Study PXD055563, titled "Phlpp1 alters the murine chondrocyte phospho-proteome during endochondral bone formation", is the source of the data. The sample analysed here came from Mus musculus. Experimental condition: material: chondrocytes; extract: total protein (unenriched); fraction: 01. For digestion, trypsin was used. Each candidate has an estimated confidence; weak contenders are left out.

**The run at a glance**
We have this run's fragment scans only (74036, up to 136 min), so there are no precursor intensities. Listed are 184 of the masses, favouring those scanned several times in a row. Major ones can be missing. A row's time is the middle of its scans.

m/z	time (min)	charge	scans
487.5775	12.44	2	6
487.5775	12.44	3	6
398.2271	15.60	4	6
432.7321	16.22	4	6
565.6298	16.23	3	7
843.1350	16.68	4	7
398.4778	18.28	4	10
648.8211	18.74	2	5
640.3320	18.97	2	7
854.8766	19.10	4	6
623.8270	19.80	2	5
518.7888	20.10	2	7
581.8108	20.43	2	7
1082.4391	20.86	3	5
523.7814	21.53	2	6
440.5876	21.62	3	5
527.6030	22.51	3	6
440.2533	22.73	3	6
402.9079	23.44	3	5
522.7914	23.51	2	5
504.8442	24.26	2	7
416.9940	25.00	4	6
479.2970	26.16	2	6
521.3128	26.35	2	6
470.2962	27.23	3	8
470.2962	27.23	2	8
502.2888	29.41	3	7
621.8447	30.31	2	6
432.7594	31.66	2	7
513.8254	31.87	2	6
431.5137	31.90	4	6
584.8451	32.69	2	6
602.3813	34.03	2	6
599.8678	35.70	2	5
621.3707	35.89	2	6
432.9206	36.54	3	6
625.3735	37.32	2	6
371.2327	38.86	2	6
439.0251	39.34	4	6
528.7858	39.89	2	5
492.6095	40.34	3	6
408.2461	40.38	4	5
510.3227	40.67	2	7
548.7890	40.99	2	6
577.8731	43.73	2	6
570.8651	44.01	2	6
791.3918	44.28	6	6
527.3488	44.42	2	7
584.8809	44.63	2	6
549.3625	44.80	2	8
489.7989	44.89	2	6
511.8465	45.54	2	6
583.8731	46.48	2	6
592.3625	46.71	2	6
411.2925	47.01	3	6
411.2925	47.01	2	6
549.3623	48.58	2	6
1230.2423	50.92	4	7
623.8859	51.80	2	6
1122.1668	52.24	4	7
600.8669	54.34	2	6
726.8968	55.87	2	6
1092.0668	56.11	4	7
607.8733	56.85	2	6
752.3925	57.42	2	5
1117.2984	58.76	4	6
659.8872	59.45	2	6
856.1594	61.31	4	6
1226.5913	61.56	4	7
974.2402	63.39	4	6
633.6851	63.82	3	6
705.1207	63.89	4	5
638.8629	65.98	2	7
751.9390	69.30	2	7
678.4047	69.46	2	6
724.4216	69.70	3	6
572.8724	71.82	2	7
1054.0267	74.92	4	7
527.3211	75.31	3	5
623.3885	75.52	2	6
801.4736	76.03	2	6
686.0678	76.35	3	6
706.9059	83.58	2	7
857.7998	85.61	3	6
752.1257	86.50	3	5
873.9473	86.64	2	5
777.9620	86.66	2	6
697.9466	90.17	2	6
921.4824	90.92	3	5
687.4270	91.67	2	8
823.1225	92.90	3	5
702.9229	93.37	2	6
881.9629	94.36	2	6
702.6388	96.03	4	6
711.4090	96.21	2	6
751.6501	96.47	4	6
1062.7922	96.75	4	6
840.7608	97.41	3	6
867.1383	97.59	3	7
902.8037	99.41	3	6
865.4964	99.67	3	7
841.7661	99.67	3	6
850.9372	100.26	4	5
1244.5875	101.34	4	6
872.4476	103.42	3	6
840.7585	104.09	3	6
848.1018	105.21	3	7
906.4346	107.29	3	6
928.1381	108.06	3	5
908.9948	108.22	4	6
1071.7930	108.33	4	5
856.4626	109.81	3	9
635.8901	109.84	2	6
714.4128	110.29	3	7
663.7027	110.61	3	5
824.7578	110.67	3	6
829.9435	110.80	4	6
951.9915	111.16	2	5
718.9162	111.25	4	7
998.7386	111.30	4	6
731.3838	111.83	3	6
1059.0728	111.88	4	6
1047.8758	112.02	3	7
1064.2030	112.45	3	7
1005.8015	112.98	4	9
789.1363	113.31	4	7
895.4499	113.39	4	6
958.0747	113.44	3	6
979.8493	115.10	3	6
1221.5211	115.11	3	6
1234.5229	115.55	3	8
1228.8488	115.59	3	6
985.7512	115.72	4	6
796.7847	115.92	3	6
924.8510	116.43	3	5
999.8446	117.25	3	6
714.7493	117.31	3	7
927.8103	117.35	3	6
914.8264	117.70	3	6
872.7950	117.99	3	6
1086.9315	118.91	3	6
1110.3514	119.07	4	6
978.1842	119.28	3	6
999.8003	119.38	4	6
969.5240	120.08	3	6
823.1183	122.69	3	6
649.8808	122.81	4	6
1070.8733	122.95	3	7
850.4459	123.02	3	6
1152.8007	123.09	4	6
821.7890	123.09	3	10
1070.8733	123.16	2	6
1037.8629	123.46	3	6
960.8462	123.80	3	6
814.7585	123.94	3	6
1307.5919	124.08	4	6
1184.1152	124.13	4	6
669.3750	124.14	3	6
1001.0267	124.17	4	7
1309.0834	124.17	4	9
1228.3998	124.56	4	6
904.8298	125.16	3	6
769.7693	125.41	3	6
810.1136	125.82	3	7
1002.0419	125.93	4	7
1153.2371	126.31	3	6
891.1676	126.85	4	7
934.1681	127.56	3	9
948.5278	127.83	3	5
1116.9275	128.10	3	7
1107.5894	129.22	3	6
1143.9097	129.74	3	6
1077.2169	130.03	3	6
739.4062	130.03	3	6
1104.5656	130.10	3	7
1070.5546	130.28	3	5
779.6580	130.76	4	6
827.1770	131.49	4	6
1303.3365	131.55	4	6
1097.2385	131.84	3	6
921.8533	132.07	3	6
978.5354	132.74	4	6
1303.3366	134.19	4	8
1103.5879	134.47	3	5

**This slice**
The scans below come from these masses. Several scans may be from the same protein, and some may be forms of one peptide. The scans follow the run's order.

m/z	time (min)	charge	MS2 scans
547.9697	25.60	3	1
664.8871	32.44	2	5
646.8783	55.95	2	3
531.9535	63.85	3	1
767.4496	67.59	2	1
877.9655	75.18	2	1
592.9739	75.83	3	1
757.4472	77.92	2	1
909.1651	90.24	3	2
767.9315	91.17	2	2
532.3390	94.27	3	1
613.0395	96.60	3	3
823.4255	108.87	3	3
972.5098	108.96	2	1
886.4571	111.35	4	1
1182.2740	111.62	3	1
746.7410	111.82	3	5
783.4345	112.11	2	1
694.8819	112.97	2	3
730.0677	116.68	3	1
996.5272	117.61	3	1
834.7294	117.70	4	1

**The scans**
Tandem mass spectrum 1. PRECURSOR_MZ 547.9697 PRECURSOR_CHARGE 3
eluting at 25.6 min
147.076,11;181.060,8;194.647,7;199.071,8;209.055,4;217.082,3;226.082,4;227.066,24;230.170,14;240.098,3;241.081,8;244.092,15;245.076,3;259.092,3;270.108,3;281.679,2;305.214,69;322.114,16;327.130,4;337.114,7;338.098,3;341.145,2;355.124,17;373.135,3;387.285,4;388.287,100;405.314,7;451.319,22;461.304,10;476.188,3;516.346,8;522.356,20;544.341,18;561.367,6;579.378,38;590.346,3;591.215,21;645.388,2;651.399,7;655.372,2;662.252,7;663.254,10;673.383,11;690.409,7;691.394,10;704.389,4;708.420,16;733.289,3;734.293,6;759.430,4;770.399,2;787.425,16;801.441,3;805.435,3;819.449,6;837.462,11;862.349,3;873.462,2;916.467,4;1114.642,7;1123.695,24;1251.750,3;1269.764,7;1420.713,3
Fragment assignments:
y1	147.076
a2	217.082
b2-H2O	227.066
b2	245.076
y2-NH3 2+	281.679
cleaved tag	305.214
b3-H2O	355.124
b3	373.135
y2-H2O	561.367
y2	579.378
y3-H2O	690.409
y3-NH3	691.394
y3	708.420
b4-H2O	787.425
b4	805.435
y4-H2O	819.449
y4	837.462
b5-H2O	916.467
int K[TMTpro]EEK[TMTpro]	1123.695
y5-H2O	1251.750
y5	1269.764
Top candidate: EDQK[TMTpro]EEK[TMTpro]Q, probability 99%

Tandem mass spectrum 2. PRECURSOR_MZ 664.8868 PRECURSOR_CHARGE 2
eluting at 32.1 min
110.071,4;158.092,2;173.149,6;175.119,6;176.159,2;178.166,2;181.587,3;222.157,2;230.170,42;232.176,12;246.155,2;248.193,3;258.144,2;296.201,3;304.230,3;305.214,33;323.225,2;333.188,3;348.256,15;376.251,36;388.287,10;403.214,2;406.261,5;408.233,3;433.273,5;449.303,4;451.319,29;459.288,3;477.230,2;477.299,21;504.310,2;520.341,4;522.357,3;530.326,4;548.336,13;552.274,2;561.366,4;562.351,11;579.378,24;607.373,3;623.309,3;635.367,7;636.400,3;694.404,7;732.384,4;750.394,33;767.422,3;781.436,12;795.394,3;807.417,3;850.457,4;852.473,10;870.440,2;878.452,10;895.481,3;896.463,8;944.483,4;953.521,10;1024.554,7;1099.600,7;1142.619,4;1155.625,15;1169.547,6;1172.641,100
Fragment assignments:
cleaved tag	305.214
a1	348.256
b1	376.251
a2	449.303
y1	451.319
b2-H2O	459.288
b2	477.299
a3	520.341
b3-H2O	530.326
b3	548.336
y2-H2O	561.366
y2-NH3	562.351
y2	579.378
a4	607.373
b4	635.367
y3	694.404
b5-H2O	732.384
b5	750.394
y4	781.436
a6	850.457
y5	852.473
b6	878.452
y6	953.521
Top candidate: [TMTpro]-ATASDQK[TMTpro], probability 99%

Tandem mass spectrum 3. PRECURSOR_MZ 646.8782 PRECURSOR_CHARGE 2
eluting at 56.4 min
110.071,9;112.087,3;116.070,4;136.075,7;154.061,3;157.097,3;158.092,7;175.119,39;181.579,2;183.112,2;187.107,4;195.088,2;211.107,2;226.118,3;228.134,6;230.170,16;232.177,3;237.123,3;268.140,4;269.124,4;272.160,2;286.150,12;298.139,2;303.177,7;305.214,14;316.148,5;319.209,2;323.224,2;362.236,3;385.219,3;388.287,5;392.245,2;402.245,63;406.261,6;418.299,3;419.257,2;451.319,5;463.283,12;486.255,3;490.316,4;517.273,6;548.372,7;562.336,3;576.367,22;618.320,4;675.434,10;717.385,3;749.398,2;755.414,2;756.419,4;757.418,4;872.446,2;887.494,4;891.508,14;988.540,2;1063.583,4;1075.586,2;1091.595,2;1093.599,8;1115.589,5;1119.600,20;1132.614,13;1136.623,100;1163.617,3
Fragment assignments:
imm R-NH3	112.087
y1-NH3	158.092
y1	175.119
int VQ	228.134
y2-NH3	286.150
int VTD-H2O	298.139
y2	303.177
cleaved tag	305.214
int VTD	316.148
y3-NH3	385.219
y3	402.245
b1	406.261
b2	463.283
y4	517.273
a3	548.372
b3	576.367
y5	618.320
b4	675.434
y6	717.385
y8	887.494
b6	891.508
Top candidate: [TMTpro]-TGLVTDVQR, probability 99%

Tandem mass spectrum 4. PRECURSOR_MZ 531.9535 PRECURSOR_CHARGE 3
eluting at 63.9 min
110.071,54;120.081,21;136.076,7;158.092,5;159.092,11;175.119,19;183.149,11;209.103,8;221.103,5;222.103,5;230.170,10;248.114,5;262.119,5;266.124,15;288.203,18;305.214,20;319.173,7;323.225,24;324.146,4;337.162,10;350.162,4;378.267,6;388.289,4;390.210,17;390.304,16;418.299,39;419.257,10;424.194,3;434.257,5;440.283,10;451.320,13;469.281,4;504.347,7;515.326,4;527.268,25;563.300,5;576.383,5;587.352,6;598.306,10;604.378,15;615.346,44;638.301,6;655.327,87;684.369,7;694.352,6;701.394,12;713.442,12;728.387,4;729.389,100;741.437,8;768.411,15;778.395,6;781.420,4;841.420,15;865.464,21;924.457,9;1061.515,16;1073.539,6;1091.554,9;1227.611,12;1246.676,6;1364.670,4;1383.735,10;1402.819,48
Fragment assignments:
imm H	110.071
imm F	120.081
imm Y	136.076
y1-NH3	158.092
y1	175.119
int AH	209.103
int FN	262.119
int GAH	266.124
cleaved tag	305.214
y3	319.173
int GAHA	337.162
y4	390.210
a1	440.283
y5	527.268
a2	587.352
y6	598.306
b2	615.346
y7-NH3	638.301
y7	655.327
a3	701.394
b3	729.389
y8	768.411
y9	865.464
Top candidate: [TMTpro]-YFNPIGAHASGR, probability 99%

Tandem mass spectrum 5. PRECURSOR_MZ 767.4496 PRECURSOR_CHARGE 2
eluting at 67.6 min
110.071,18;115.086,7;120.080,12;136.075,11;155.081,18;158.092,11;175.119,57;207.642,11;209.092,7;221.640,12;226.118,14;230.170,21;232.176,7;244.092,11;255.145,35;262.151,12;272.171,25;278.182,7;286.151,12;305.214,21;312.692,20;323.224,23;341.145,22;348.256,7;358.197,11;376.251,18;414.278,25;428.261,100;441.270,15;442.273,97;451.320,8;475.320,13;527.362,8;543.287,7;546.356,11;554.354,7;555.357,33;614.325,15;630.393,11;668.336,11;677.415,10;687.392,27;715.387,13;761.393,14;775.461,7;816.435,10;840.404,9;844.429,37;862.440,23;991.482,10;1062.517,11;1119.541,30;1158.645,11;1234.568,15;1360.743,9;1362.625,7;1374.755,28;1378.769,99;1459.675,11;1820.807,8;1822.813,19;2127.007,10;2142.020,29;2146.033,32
Fragment assignments:
y1-NH3	158.092
y1	175.119
y2-NH3	286.151
cleaved tag	305.214
a1	348.256
b1	376.251
b2	475.320
b3	546.356
y5	630.393
b5	775.461
y10	1158.645
Top candidate: [TMTpro]-AVATQELTLQR, probability 90%
Apparently also in the isolation window: [TMTpro]-HLC[Carbamidomethyl]EPGADGAETFADGVPR, 3+, precursor 768.37. Ions: y2 272.171, y4 428.261, y5 543.287, b2 555.357, y6 614.325, b3 715.387, y7 761.393, b4 844.429, y8 862.440, y9 991.482, y10 1062.517, y11 1119.541, y12 1234.568, y14 1362.625, y15 1459.675

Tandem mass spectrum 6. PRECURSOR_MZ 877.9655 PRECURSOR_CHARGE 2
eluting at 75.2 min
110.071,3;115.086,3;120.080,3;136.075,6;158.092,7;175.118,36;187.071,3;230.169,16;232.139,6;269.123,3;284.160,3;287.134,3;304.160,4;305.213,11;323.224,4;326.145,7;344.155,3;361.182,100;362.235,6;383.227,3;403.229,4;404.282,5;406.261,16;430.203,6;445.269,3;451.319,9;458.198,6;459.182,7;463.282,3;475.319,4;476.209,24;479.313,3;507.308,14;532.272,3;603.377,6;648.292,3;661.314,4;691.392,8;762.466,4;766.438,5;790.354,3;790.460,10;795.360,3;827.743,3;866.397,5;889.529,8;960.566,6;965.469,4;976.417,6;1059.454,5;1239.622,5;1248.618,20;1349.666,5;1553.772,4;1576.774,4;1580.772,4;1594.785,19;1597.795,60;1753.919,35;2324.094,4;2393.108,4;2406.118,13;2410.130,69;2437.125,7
Fragment assignments:
imm F	120.080
y1-NH3	158.092
y1	175.118
int AD	187.071
int PSV	284.160
y2-NH3	287.134
y2	304.160
cleaved tag	305.213
y3-NH3	344.155
y3	361.182
int PSVV	383.227
b1	406.261
y4-H2O	458.198
y4-NH3	459.182
y4	476.209
a2	479.313
b2	507.308
y6	648.292
b4	691.392
a5	762.466
b5	790.460
y7	795.360
y8	866.397
b6	889.529
b7	960.566
y9	965.469
y12	1248.618
y13	1349.666
Top candidate: [TMTpro]-TTPSVVAFTADGER, probability 99%

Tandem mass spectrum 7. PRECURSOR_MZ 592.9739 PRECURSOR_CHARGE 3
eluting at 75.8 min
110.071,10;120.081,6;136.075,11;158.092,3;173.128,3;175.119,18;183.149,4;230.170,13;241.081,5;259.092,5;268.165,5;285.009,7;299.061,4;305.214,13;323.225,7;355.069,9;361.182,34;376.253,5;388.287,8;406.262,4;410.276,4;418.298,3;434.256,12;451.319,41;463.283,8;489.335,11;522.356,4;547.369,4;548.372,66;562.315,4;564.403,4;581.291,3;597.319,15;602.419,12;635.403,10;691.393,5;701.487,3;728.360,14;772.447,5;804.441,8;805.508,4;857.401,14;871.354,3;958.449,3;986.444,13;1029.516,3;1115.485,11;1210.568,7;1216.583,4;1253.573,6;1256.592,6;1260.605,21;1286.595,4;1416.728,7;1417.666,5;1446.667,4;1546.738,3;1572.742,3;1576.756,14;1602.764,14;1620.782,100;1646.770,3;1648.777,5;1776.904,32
Fragment assignments:
imm F	120.081
y1-NH3	158.092
y1	175.119
cleaved tag	305.214
y3	361.182
b1	406.262
b4	691.393
b5-H2O	772.447
y8-NH3	871.354
y12-NH3	1253.573
b11	1416.728
precursor	1776.904
Top candidate: [TMTpro]-TTPSVVAFTADGER + a sodium ion in place of a proton (+21.982 Da) (site open), probability 40%

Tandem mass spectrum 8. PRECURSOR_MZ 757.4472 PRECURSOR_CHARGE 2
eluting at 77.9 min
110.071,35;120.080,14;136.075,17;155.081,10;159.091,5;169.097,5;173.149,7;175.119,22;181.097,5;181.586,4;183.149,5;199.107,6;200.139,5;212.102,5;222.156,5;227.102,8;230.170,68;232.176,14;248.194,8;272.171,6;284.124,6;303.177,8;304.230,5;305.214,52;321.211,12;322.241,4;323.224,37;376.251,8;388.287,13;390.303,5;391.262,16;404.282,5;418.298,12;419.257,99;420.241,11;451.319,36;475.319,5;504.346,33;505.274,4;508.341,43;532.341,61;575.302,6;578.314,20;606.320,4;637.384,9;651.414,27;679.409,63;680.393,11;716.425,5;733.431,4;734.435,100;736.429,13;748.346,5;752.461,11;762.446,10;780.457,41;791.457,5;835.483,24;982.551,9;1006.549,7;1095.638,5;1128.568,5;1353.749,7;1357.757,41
Fragment assignments:
imm F	120.080
int TP-H2O	181.097
int TP	199.107
int PE	227.102
int PEG	284.124
cleaved tag	305.214
a1	391.262
b1	419.257
y1	451.319
a2	504.346
y2	508.341
b2	532.341
y3	637.384
a3	651.414
b3	679.409
y4-H2O	716.425
y4	734.435
a4	752.461
b4-H2O	762.446
b4	780.457
y5	835.483
y6	982.551
b6	1006.549
y7	1095.638
Top candidate: [TMTpro]-NLFTPEGK[TMTpro], probability 99%

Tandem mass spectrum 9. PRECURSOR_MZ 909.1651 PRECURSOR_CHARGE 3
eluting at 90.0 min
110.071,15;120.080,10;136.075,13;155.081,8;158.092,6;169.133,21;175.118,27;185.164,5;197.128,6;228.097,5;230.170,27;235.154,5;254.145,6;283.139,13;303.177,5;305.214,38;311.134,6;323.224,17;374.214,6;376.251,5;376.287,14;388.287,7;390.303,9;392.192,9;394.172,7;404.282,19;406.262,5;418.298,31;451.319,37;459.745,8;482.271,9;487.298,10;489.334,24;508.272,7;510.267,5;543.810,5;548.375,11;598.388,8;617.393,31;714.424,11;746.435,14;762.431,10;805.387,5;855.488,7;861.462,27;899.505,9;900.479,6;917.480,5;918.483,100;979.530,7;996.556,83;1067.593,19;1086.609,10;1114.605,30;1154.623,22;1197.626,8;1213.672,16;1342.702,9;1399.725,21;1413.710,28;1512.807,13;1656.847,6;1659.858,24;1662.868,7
Fragment assignments:
int GP	155.081
y1-NH3	158.092
int PV-CO	169.133
y1	175.118
int PV	197.128
int PGQ	283.139
y2	303.177
cleaved tag	305.214
y3	374.214
a1	390.303
b1	418.298
y4	487.298
b2	489.334
int PGQGGI	510.267
b3	617.393
y7	714.424
b4	746.435
b5	861.462
y9	899.505
b6-H2O	900.479
b6	918.483
y10-NH3	979.530
y10	996.556
y11	1067.593
a8	1086.609
b8	1114.605
y12	1154.623
b9	1213.672
y14	1342.702
y15	1399.725
y16	1512.807
Top candidate: [TMTpro]-LAQEDGPVVIGSTSAPGQGGILAQR, probability 99%

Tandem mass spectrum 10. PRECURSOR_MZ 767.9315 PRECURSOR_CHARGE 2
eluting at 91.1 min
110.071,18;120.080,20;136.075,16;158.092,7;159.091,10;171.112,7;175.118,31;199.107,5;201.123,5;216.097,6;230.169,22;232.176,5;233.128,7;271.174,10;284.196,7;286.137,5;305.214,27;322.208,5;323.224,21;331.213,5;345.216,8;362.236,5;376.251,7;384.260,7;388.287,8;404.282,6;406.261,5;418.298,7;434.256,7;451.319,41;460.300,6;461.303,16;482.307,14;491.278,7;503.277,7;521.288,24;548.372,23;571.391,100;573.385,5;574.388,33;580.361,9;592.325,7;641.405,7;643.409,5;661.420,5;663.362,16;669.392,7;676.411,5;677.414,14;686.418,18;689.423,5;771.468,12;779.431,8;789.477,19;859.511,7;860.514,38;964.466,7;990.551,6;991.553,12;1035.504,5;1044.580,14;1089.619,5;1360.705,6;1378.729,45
Fragment assignments:
y1-NH3	158.092
imm W	159.091
y1	175.118
y2-NH3	271.174
int AVL	284.196
int N[Deamidated]AV	286.137
cleaved tag	305.214
b1	376.251
y3-NH3	384.260
b2	491.278
y5	571.391
b3	592.325
b4	663.362
y6-NH3	669.392
y6	686.418
b6	964.466
b7	1035.504
y9	1044.580
Top candidate: [TMTpro]-ADTAWN[Deamidated]AVLLR, probability 99%

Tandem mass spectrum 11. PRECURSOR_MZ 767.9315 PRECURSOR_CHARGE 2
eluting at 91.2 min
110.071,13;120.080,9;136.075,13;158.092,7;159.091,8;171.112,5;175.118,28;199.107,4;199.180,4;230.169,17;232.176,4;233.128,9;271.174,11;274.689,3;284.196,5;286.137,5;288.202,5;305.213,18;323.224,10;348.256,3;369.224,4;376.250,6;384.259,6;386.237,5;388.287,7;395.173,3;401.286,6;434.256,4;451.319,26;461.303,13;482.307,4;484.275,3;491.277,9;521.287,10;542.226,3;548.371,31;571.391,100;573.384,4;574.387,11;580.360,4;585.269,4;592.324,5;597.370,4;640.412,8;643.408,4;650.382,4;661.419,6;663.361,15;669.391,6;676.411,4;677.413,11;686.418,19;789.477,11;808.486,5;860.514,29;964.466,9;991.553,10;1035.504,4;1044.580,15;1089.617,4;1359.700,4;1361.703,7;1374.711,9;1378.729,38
Same precursor as scan 10 and at about the same time. Recurring here: scan 10's b3, b4, b6, b7, y1, y5, y6 and y9.
Fragment assignments:
y1-NH3	158.092
imm W	159.091
y1	175.118
y2-NH3	271.174
int AVL	284.196
int N[Deamidated]AV	286.137
y2	288.202
cleaved tag	305.213
a1	348.256
b1	376.250
y3-NH3	384.259
y3	401.286
b2	491.277
y5	571.391
b3	592.324
b4	663.361
y6-NH3	669.391
y6	686.418
b6	964.466
b7	1035.504
y9	1044.580
Top candidate: [TMTpro]-ADTAWN[Deamidated]AVLLR, probability 99%

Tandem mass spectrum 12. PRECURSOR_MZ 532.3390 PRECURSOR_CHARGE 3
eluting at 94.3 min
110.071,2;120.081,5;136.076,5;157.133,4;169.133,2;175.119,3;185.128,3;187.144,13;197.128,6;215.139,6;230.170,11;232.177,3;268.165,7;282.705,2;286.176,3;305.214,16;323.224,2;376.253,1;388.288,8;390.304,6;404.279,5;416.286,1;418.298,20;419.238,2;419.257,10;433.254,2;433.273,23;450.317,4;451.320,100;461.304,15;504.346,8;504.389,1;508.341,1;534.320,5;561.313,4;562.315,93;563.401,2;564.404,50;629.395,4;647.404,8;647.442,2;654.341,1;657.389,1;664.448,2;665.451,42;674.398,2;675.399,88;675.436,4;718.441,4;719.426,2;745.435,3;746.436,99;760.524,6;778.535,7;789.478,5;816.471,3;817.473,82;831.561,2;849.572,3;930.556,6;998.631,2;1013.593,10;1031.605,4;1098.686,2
Fragment assignments:
int LA-CO	157.133
int LA	185.128
int LT-CO	187.144
int LT-H2O	197.128
int LT	215.139
int ALT-H2O	268.165
y2 2+	282.705
int ALT	286.176
cleaved tag	305.214
y5-H2O 2+	416.286
b1	433.273
y1	451.320
y7-H2O 2+	508.341
a2	534.320
b2	562.315
y2	564.404
a3	647.404
y3-H2O	647.442
b3-H2O	657.389
y3	665.451
b3	675.399
a4	718.441
b4	746.436
y4-H2O	760.524
y4	778.535
a5	789.478
b5	817.473
y5-H2O	831.561
y5	849.572
b6	930.556
b7-H2O	1013.593
b7	1031.605
Top candidate: [TMTpro]-QELAALTLK[TMTpro], probability 99%

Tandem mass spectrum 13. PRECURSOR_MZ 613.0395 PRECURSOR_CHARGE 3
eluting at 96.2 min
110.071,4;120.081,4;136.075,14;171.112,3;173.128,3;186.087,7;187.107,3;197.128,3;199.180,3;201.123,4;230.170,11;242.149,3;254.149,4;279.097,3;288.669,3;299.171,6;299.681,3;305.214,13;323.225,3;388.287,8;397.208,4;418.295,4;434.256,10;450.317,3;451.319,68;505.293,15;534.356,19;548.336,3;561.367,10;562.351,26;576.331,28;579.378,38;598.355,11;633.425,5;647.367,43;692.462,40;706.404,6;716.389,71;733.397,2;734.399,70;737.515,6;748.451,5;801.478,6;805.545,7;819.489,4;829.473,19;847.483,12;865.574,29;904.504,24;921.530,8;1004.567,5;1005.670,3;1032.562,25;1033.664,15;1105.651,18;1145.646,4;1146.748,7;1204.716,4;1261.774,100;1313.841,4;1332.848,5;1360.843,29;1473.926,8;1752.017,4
Fragment assignments:
int LG	171.112
int SL-CO	173.128
int GQ	186.087
int SL	201.123
int QI	242.149
int LGQ	299.171
cleaved tag	305.214
b1	434.256
y1	451.319
b2	505.293
a3	548.336
y2-H2O	561.367
y2-NH3	562.351
b3	576.331
y2	579.378
b4	647.367
y3	692.462
a5	706.404
b5-H2O	716.389
b5	734.399
y4	805.545
a6	819.489
b6-H2O	829.473
b6	847.483
b7	904.504
a8	1004.567
b8	1032.562
b9	1145.646
y9	1261.774
Top candidate: [TMTpro]-EAAASLGQILQK[TMTpro], probability 99%

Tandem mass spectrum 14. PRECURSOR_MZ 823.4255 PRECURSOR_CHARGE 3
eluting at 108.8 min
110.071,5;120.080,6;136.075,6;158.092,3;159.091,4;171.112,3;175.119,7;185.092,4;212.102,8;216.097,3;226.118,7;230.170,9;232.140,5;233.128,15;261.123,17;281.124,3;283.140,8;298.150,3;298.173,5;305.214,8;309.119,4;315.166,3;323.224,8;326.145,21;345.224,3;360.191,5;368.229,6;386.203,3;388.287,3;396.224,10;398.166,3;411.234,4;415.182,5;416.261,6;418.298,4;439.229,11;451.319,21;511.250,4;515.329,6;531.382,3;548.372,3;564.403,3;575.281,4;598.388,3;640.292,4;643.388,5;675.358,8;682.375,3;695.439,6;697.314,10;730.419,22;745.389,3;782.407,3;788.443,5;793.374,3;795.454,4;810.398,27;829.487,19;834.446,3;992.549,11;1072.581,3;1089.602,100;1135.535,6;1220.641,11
Fragment assignments:
imm Y	136.075
y1-NH3	158.092
b2	171.112
y1	175.119
int PN	212.102
int SQ	216.097
int PQ	226.118
y2	232.140
int PY-CO	233.128
int PY	261.123
int PQG	283.140
int VSQ	315.166
int PNN	326.145
y3	345.224
int PYV	360.191
int SQVA	386.203
int PQGI	396.224
int DPQG	398.166
b4	415.182
y4	416.261
int IPNN	439.229
y5	515.329
int PYVSQ	575.281
b6	640.292
y6	643.388
b7	697.314
y7	730.419
a8	782.407
b8-NH3	793.374
b8	810.398
y8	829.487
y9	992.549
y10-NH3	1072.581
y10	1089.602
b11	1135.535
y11	1220.641
Top candidate: IGEDPQGIPNNLMPYVSQVAIGR, probability 99%

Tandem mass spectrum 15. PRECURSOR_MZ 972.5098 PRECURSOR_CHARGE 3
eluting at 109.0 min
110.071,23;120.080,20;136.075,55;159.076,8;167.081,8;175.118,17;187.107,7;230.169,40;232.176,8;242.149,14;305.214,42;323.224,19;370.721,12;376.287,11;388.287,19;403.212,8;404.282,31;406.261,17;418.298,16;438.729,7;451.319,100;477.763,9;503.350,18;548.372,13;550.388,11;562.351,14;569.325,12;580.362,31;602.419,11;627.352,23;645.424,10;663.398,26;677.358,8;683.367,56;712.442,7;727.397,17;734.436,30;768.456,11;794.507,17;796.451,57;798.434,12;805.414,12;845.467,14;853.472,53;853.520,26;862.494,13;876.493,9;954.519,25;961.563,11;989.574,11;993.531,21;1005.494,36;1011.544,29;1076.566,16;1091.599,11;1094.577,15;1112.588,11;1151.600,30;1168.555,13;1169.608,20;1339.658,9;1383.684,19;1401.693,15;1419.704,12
Fragment assignments:
imm Y	136.075
int GT	159.076
int SV	187.107
int LQ	242.149
cleaved tag	305.214
b1	406.261
y1	451.319
y2-H2O	562.351
b2	569.325
y2	580.362
y3-CH4SO	663.398
b3	683.367
y3	727.397
y4-CH4SO	734.436
a4	768.456
b4	796.451
y4	798.434
b5	853.472
y5-CH4SO	862.494
b6	954.519
y6-CH4SO	961.563
b7-H2O	993.531
b7	1011.544
b8-H2O	1094.577
b8	1112.588
b9-H2O	1151.600
b9	1169.608
b11-H2O	1401.693
b11	1419.704
Top candidate: [TMTpro]-TYNLGTGTGYSVLQMVQAM[Oxidation]EK[TMTpro], probability 99%
Apparently also in the isolation window: [TMTpro]-WGEAGAEYVVESTGVFTTM[Oxidation]EK[TMTpro], 3+, precursor 972.49. Ions: b3 677.358, b5 805.414, b7 1005.494, y6 1076.566, b8 1168.555

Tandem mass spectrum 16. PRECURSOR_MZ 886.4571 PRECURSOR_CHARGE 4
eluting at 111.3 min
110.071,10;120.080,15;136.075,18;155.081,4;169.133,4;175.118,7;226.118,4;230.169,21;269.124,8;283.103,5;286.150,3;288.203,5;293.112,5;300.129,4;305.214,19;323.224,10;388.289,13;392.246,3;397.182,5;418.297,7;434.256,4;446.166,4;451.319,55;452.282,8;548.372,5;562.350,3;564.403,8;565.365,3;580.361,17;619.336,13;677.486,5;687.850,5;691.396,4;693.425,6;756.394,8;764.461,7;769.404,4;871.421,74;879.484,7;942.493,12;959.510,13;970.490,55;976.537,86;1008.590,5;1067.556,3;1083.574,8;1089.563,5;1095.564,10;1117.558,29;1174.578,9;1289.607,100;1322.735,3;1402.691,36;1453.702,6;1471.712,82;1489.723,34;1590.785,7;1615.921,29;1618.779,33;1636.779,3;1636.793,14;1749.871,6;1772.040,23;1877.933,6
Fragment assignments:
imm H	110.071
imm F	120.080
imm Y	136.075
int PG	155.081
int PGN	269.124
int YE	293.112
int QGN	300.129
cleaved tag	305.214
int PGNQ	397.182
b1	434.256
y1	451.319
y2-H2O	562.350
y2	580.361
b3	619.336
y3-NH3	691.396
b4	756.394
b5	871.421
y5	879.484
a6	942.493
y6-NH3	959.510
b6	970.490
y6	976.537
a7	1089.563
b7	1117.558
b8	1174.578
b9	1289.607
b10	1402.691
b11-H2O	1471.712
b11	1489.723
b12-H2O	1618.779
b12	1636.793
b13	1749.871
b14	1877.933
Top candidate: [TMTpro]-EGQHDVFGDISFLQGNYELLPGNQEK[TMTpro], probability 99%

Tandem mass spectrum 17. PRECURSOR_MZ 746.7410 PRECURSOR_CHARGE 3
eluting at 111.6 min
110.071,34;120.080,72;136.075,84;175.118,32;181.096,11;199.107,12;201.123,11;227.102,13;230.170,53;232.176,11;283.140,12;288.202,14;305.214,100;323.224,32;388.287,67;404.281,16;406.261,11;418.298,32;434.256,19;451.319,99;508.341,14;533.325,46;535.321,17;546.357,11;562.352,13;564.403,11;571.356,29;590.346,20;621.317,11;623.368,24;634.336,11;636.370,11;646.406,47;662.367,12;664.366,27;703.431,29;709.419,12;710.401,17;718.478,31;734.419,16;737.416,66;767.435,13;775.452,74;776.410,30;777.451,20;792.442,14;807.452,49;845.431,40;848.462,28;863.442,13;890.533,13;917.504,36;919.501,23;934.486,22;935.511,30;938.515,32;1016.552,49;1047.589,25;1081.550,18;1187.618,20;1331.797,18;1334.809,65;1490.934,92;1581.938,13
Fragment assignments:
imm Y	136.075
y1	175.118
int NPA	283.140
y2	288.202
cleaved tag	305.214
a1	406.261
b1	434.256
b2	533.325
y5	571.356
b3	646.406
y6	734.419
b4	775.452
y7	848.462
y8	919.501
b5	938.515
y9	1016.552
y11	1187.618
Top candidate: [TMTpro]-EVLEYLGNPANYPVSIR, probability 99%

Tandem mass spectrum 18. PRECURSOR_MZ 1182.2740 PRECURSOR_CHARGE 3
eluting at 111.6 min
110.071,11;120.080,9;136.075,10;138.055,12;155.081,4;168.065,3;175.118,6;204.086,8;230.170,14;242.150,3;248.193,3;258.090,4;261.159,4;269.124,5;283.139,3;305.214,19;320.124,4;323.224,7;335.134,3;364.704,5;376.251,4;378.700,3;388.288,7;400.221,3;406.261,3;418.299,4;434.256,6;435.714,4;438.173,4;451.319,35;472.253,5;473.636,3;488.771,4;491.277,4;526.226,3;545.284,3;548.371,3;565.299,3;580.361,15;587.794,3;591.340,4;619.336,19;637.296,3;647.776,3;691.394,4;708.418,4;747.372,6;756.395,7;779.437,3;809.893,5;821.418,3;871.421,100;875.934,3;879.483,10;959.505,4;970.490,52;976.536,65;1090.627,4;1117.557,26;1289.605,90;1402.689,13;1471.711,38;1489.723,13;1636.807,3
Fragment assignments:
imm H	110.071
imm F	120.080
imm Y	136.075
int PG	155.081
int LQ	242.150
int FL	261.159
int PGN	269.124
cleaved tag	305.214
int FGD	320.124
int GNY	335.134
b4 2+	378.700
a1	406.261
b1	434.256
int GQHD	438.173
y1	451.319
y6 2+	488.771
b2	491.277
int PGNQE	526.226
y2	580.361
b8 2+	587.794
a3	591.340
b3	619.336
y3-NH3	691.394
y3	708.418
b4	756.395
b12-H2O 2+	809.893
b5	871.421
y5	879.483
y6-NH3	959.505
b6	970.490
y6	976.536
b7	1117.557
b9	1289.605
b10	1402.689
b11-H2O	1471.711
b11	1489.723
Top candidate: [TMTpro]-EGQHDVFGDISFLQGNYELLPGNQEK[TMTpro] selected as M+2, probability 98%

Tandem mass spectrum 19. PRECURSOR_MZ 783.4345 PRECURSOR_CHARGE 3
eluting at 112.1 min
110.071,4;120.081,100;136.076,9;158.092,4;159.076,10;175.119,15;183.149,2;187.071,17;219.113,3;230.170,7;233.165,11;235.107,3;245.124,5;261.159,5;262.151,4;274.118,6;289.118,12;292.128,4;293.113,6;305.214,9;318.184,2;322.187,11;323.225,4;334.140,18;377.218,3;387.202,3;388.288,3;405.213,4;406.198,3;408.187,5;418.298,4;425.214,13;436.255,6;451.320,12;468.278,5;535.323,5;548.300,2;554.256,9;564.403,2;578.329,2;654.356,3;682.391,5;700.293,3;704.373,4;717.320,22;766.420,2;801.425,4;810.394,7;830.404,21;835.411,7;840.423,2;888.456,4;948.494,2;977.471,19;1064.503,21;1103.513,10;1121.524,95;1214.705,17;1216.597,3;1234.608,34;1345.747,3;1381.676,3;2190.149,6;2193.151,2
Fragment assignments:
imm F	120.081
y1-NH3	158.092
y1	175.119
y3 2+	219.113
cleaved tag	305.214
y2	322.187
b1	418.298
y6	704.373
y7	801.425
y8	888.456
b8	1214.705
b9	1345.747
Top candidate: [TMTpro]-LRDILSPDMISPPLGDFR selected as M+2, probability 90%

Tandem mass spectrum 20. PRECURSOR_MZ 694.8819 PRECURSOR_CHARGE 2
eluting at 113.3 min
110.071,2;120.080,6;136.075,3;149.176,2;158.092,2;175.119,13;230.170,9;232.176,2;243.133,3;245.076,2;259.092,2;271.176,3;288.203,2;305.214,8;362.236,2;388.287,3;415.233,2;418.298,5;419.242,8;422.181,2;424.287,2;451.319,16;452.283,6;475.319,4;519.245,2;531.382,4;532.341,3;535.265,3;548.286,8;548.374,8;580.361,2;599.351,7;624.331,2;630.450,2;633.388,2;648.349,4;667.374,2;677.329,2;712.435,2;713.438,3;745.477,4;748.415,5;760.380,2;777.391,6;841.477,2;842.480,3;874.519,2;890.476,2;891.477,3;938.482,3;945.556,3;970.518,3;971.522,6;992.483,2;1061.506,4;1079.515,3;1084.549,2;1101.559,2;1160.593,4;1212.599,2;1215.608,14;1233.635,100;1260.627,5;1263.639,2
Fragment assignments:
imm F	120.080
y1-NH3	158.092
y1	175.119
y2-NH3	271.176
y2	288.203
cleaved tag	305.214
y3	419.242
a1	424.287
b1	452.283
y4	548.286
b2	599.351
y5	677.329
b3	712.435
b4	841.477
b5	970.518
b6	1101.559
Top candidate: [TMTpro]-FFIEEMIR, probability 99%

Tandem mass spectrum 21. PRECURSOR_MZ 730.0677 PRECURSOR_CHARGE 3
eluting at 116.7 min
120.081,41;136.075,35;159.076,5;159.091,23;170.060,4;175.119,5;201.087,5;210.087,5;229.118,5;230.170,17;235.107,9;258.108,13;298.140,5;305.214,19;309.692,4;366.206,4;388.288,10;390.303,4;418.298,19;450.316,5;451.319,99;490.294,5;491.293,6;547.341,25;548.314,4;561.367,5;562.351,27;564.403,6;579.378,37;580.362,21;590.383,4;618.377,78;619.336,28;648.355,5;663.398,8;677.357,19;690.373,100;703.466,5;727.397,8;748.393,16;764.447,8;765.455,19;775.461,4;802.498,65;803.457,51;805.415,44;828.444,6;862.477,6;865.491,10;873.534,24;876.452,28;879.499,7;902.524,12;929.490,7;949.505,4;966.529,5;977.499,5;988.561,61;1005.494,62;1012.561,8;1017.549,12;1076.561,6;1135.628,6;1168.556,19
Fragment assignments:
imm F	120.081
imm W	159.091
int EA	201.087
int FS	235.107
int AAD	258.108
cleaved tag	305.214
a1	390.303
b1	418.298
y1	451.319
b2	547.341
y2-H2O	561.367
y2-NH3	562.351
y2	579.378
a3	590.383
b3	618.377
y3	765.455
b5	802.498
y4-NH3	862.477
b6	873.534
y4	879.499
y5-NH3	949.505
y5	966.529
b7	988.561
b8	1135.628
Top candidate: [TMTpro]-LEALAADFSSNWQK[TMTpro], probability 99%

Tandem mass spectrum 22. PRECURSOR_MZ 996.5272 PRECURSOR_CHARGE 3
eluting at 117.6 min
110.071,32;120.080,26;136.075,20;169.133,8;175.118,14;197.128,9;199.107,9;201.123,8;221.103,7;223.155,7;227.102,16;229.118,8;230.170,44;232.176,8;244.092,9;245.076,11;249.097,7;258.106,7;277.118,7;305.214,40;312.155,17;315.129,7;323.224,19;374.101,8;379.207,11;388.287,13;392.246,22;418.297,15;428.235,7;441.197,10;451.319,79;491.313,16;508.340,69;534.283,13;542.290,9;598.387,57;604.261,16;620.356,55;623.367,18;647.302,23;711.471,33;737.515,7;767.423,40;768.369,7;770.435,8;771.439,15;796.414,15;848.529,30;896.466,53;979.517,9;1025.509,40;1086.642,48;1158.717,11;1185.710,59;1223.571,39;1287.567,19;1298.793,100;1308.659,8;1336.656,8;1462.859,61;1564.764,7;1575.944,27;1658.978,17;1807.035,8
Fragment assignments:
imm H	110.071
imm F	120.080
cleaved tag	305.214
int DQA	315.129
int LQH	379.207
b1	392.246
y1	451.319
b2	491.313
y2	598.387
b3	620.356
y3	711.471
b4	767.423
y4	848.529
b5	896.466
b6	1025.509
b8-CH4SO	1223.571
b8	1287.567
b9-CH4SO	1336.656
b11-CH4SO	1564.764
Top candidate: [TMTpro]-SVEFEEM[Oxidation]DILDQAALQHLFK[TMTpro], probability 99%

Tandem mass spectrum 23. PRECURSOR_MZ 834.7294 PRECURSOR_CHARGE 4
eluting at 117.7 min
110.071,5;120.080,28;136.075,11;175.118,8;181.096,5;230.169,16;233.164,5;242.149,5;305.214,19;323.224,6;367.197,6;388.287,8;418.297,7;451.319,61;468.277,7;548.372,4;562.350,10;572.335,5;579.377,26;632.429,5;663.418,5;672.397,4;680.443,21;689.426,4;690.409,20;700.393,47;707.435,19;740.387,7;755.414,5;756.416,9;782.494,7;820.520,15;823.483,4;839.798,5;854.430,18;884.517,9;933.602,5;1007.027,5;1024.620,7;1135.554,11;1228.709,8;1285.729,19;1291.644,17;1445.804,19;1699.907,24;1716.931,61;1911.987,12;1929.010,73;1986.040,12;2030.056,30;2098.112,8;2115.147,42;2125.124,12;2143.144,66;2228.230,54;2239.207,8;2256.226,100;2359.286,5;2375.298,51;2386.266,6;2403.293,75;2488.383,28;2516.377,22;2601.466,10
Fragment assignments:
imm F	120.080
int LQ	242.149
cleaved tag	305.214
y1	451.319
y2-NH3	562.350
y2	579.377
y3-H2O	689.426
y3-NH3	690.409
y3	707.435
y4	820.520
y5	933.602
b15-NH3 2+	1007.027
b10	1445.804
b12-NH3	1699.907
b12	1716.931
b14-NH3	1911.987
b14	1929.010
b15	2030.056
a16	2115.147
b16-H2O	2125.124
b16	2143.144
a17	2228.230
b17-NH3	2239.207
b17	2256.226
a18	2375.298
b18-NH3	2386.266
b18	2403.293
a19	2488.383
b19	2516.377
Top candidate: [TMTpro]-RLPEVQGVFDRDPDTLLFLLQQK[TMTpro], probability 99%

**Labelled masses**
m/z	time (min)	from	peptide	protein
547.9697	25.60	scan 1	EDQK[TMTpro]EEK[TMTpro]Q	Hspa9
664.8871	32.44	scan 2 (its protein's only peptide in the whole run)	[TMTpro]-ATASDQK[TMTpro]	Ssna1 (rests on one peptide)
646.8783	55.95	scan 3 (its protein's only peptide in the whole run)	[TMTpro]-TGLVTDVQR	Bud13 (rests on one peptide)
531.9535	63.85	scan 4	[TMTpro]-YFNPIGAHASGR	Gale
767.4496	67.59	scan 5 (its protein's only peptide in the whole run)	[TMTpro]-AVATQELTLQR	Ahsa2 (rests on one peptide)
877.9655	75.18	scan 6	[TMTpro]-TTPSVVAFTADGER	Hspa9
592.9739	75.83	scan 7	[TMTpro]-TTPSVVAFTADGER with a sodium ion in place of a proton (+21.982 Da) (unlocalised) (only a guess)	Hspa9, if the peptide is right
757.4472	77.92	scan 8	[TMTpro]-NLFTPEGK[TMTpro]	Slc25a20
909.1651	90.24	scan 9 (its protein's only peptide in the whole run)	[TMTpro]-LAQEDGPVVIGSTSAPGQGGILAQR	Ssr2 (rests on one peptide)
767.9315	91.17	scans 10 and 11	[TMTpro]-ADTAWN[Deamidated]AVLLR	Gale
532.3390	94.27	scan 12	[TMTpro]-QELAALTLK[TMTpro]	Sun2
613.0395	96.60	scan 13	[TMTpro]-EAAASLGQILQK[TMTpro]	Sun2
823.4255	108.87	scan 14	IGEDPQGIPNNLMPYVSQVAIGR	Gale
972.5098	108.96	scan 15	[TMTpro]-TYNLGTGTGYSVLQMVQAM[Oxidation]EK[TMTpro]	Gale
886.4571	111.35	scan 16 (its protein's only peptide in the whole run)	[TMTpro]-EGQHDVFGDISFLQGNYELLPGNQEK[TMTpro]	Cdc42ep3 (rests on one peptide)
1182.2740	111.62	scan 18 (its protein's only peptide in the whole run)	[TMTpro]-EGQHDVFGDISFLQGNYELLPGNQEK[TMTpro] selected as M+2	Cdc42ep3 (rests on one peptide)
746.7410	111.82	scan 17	[TMTpro]-EVLEYLGNPANYPVSIR	Trappc4
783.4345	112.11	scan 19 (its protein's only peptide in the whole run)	[TMTpro]-LRDILSPDMISPPLGDFR selected as M+2	Cdc42ep3 (rests on one peptide)
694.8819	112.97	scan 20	[TMTpro]-FFIEEMIR	Gale
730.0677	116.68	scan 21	[TMTpro]-LEALAADFSSNWQK[TMTpro]	Sun2
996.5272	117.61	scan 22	[TMTpro]-SVEFEEM[Oxidation]DILDQAALQHLFK[TMTpro]	Gale
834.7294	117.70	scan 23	[TMTpro]-RLPEVQGVFDRDPDTLLFLLQQK[TMTpro]	Nrbf2

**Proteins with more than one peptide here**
- Scans 1 and 6: 2 peptides of Stress-70 protein, mitochondrial (Hspa9, P38647). These scans cover residues 86-99 and 672-679 of its 679 residues. Scan 7 may belong here too.
- Scans 4, 10, 11, 14, 15, 20 and 22: 6 peptides of UDP-glucose 4-epimerase (Gale, Q8R059). These scans cover residues 58-77, 161-168, 173-218 and 265-285 of its 347 residues.
- Scans 12, 13 and 21: 3 peptides of SUN domain-containing protein 2 (Sun2, Q8BJS4). These scans cover residues 301-314, 437-445 and 520-531 of its 731 residues.
- Scans 16, 18 and 19: 2 peptides of Cdc42 effector protein 3 (Cdc42ep3, Q9CQC5). These scans cover residues 22-39 and 47-72 of its 254 residues.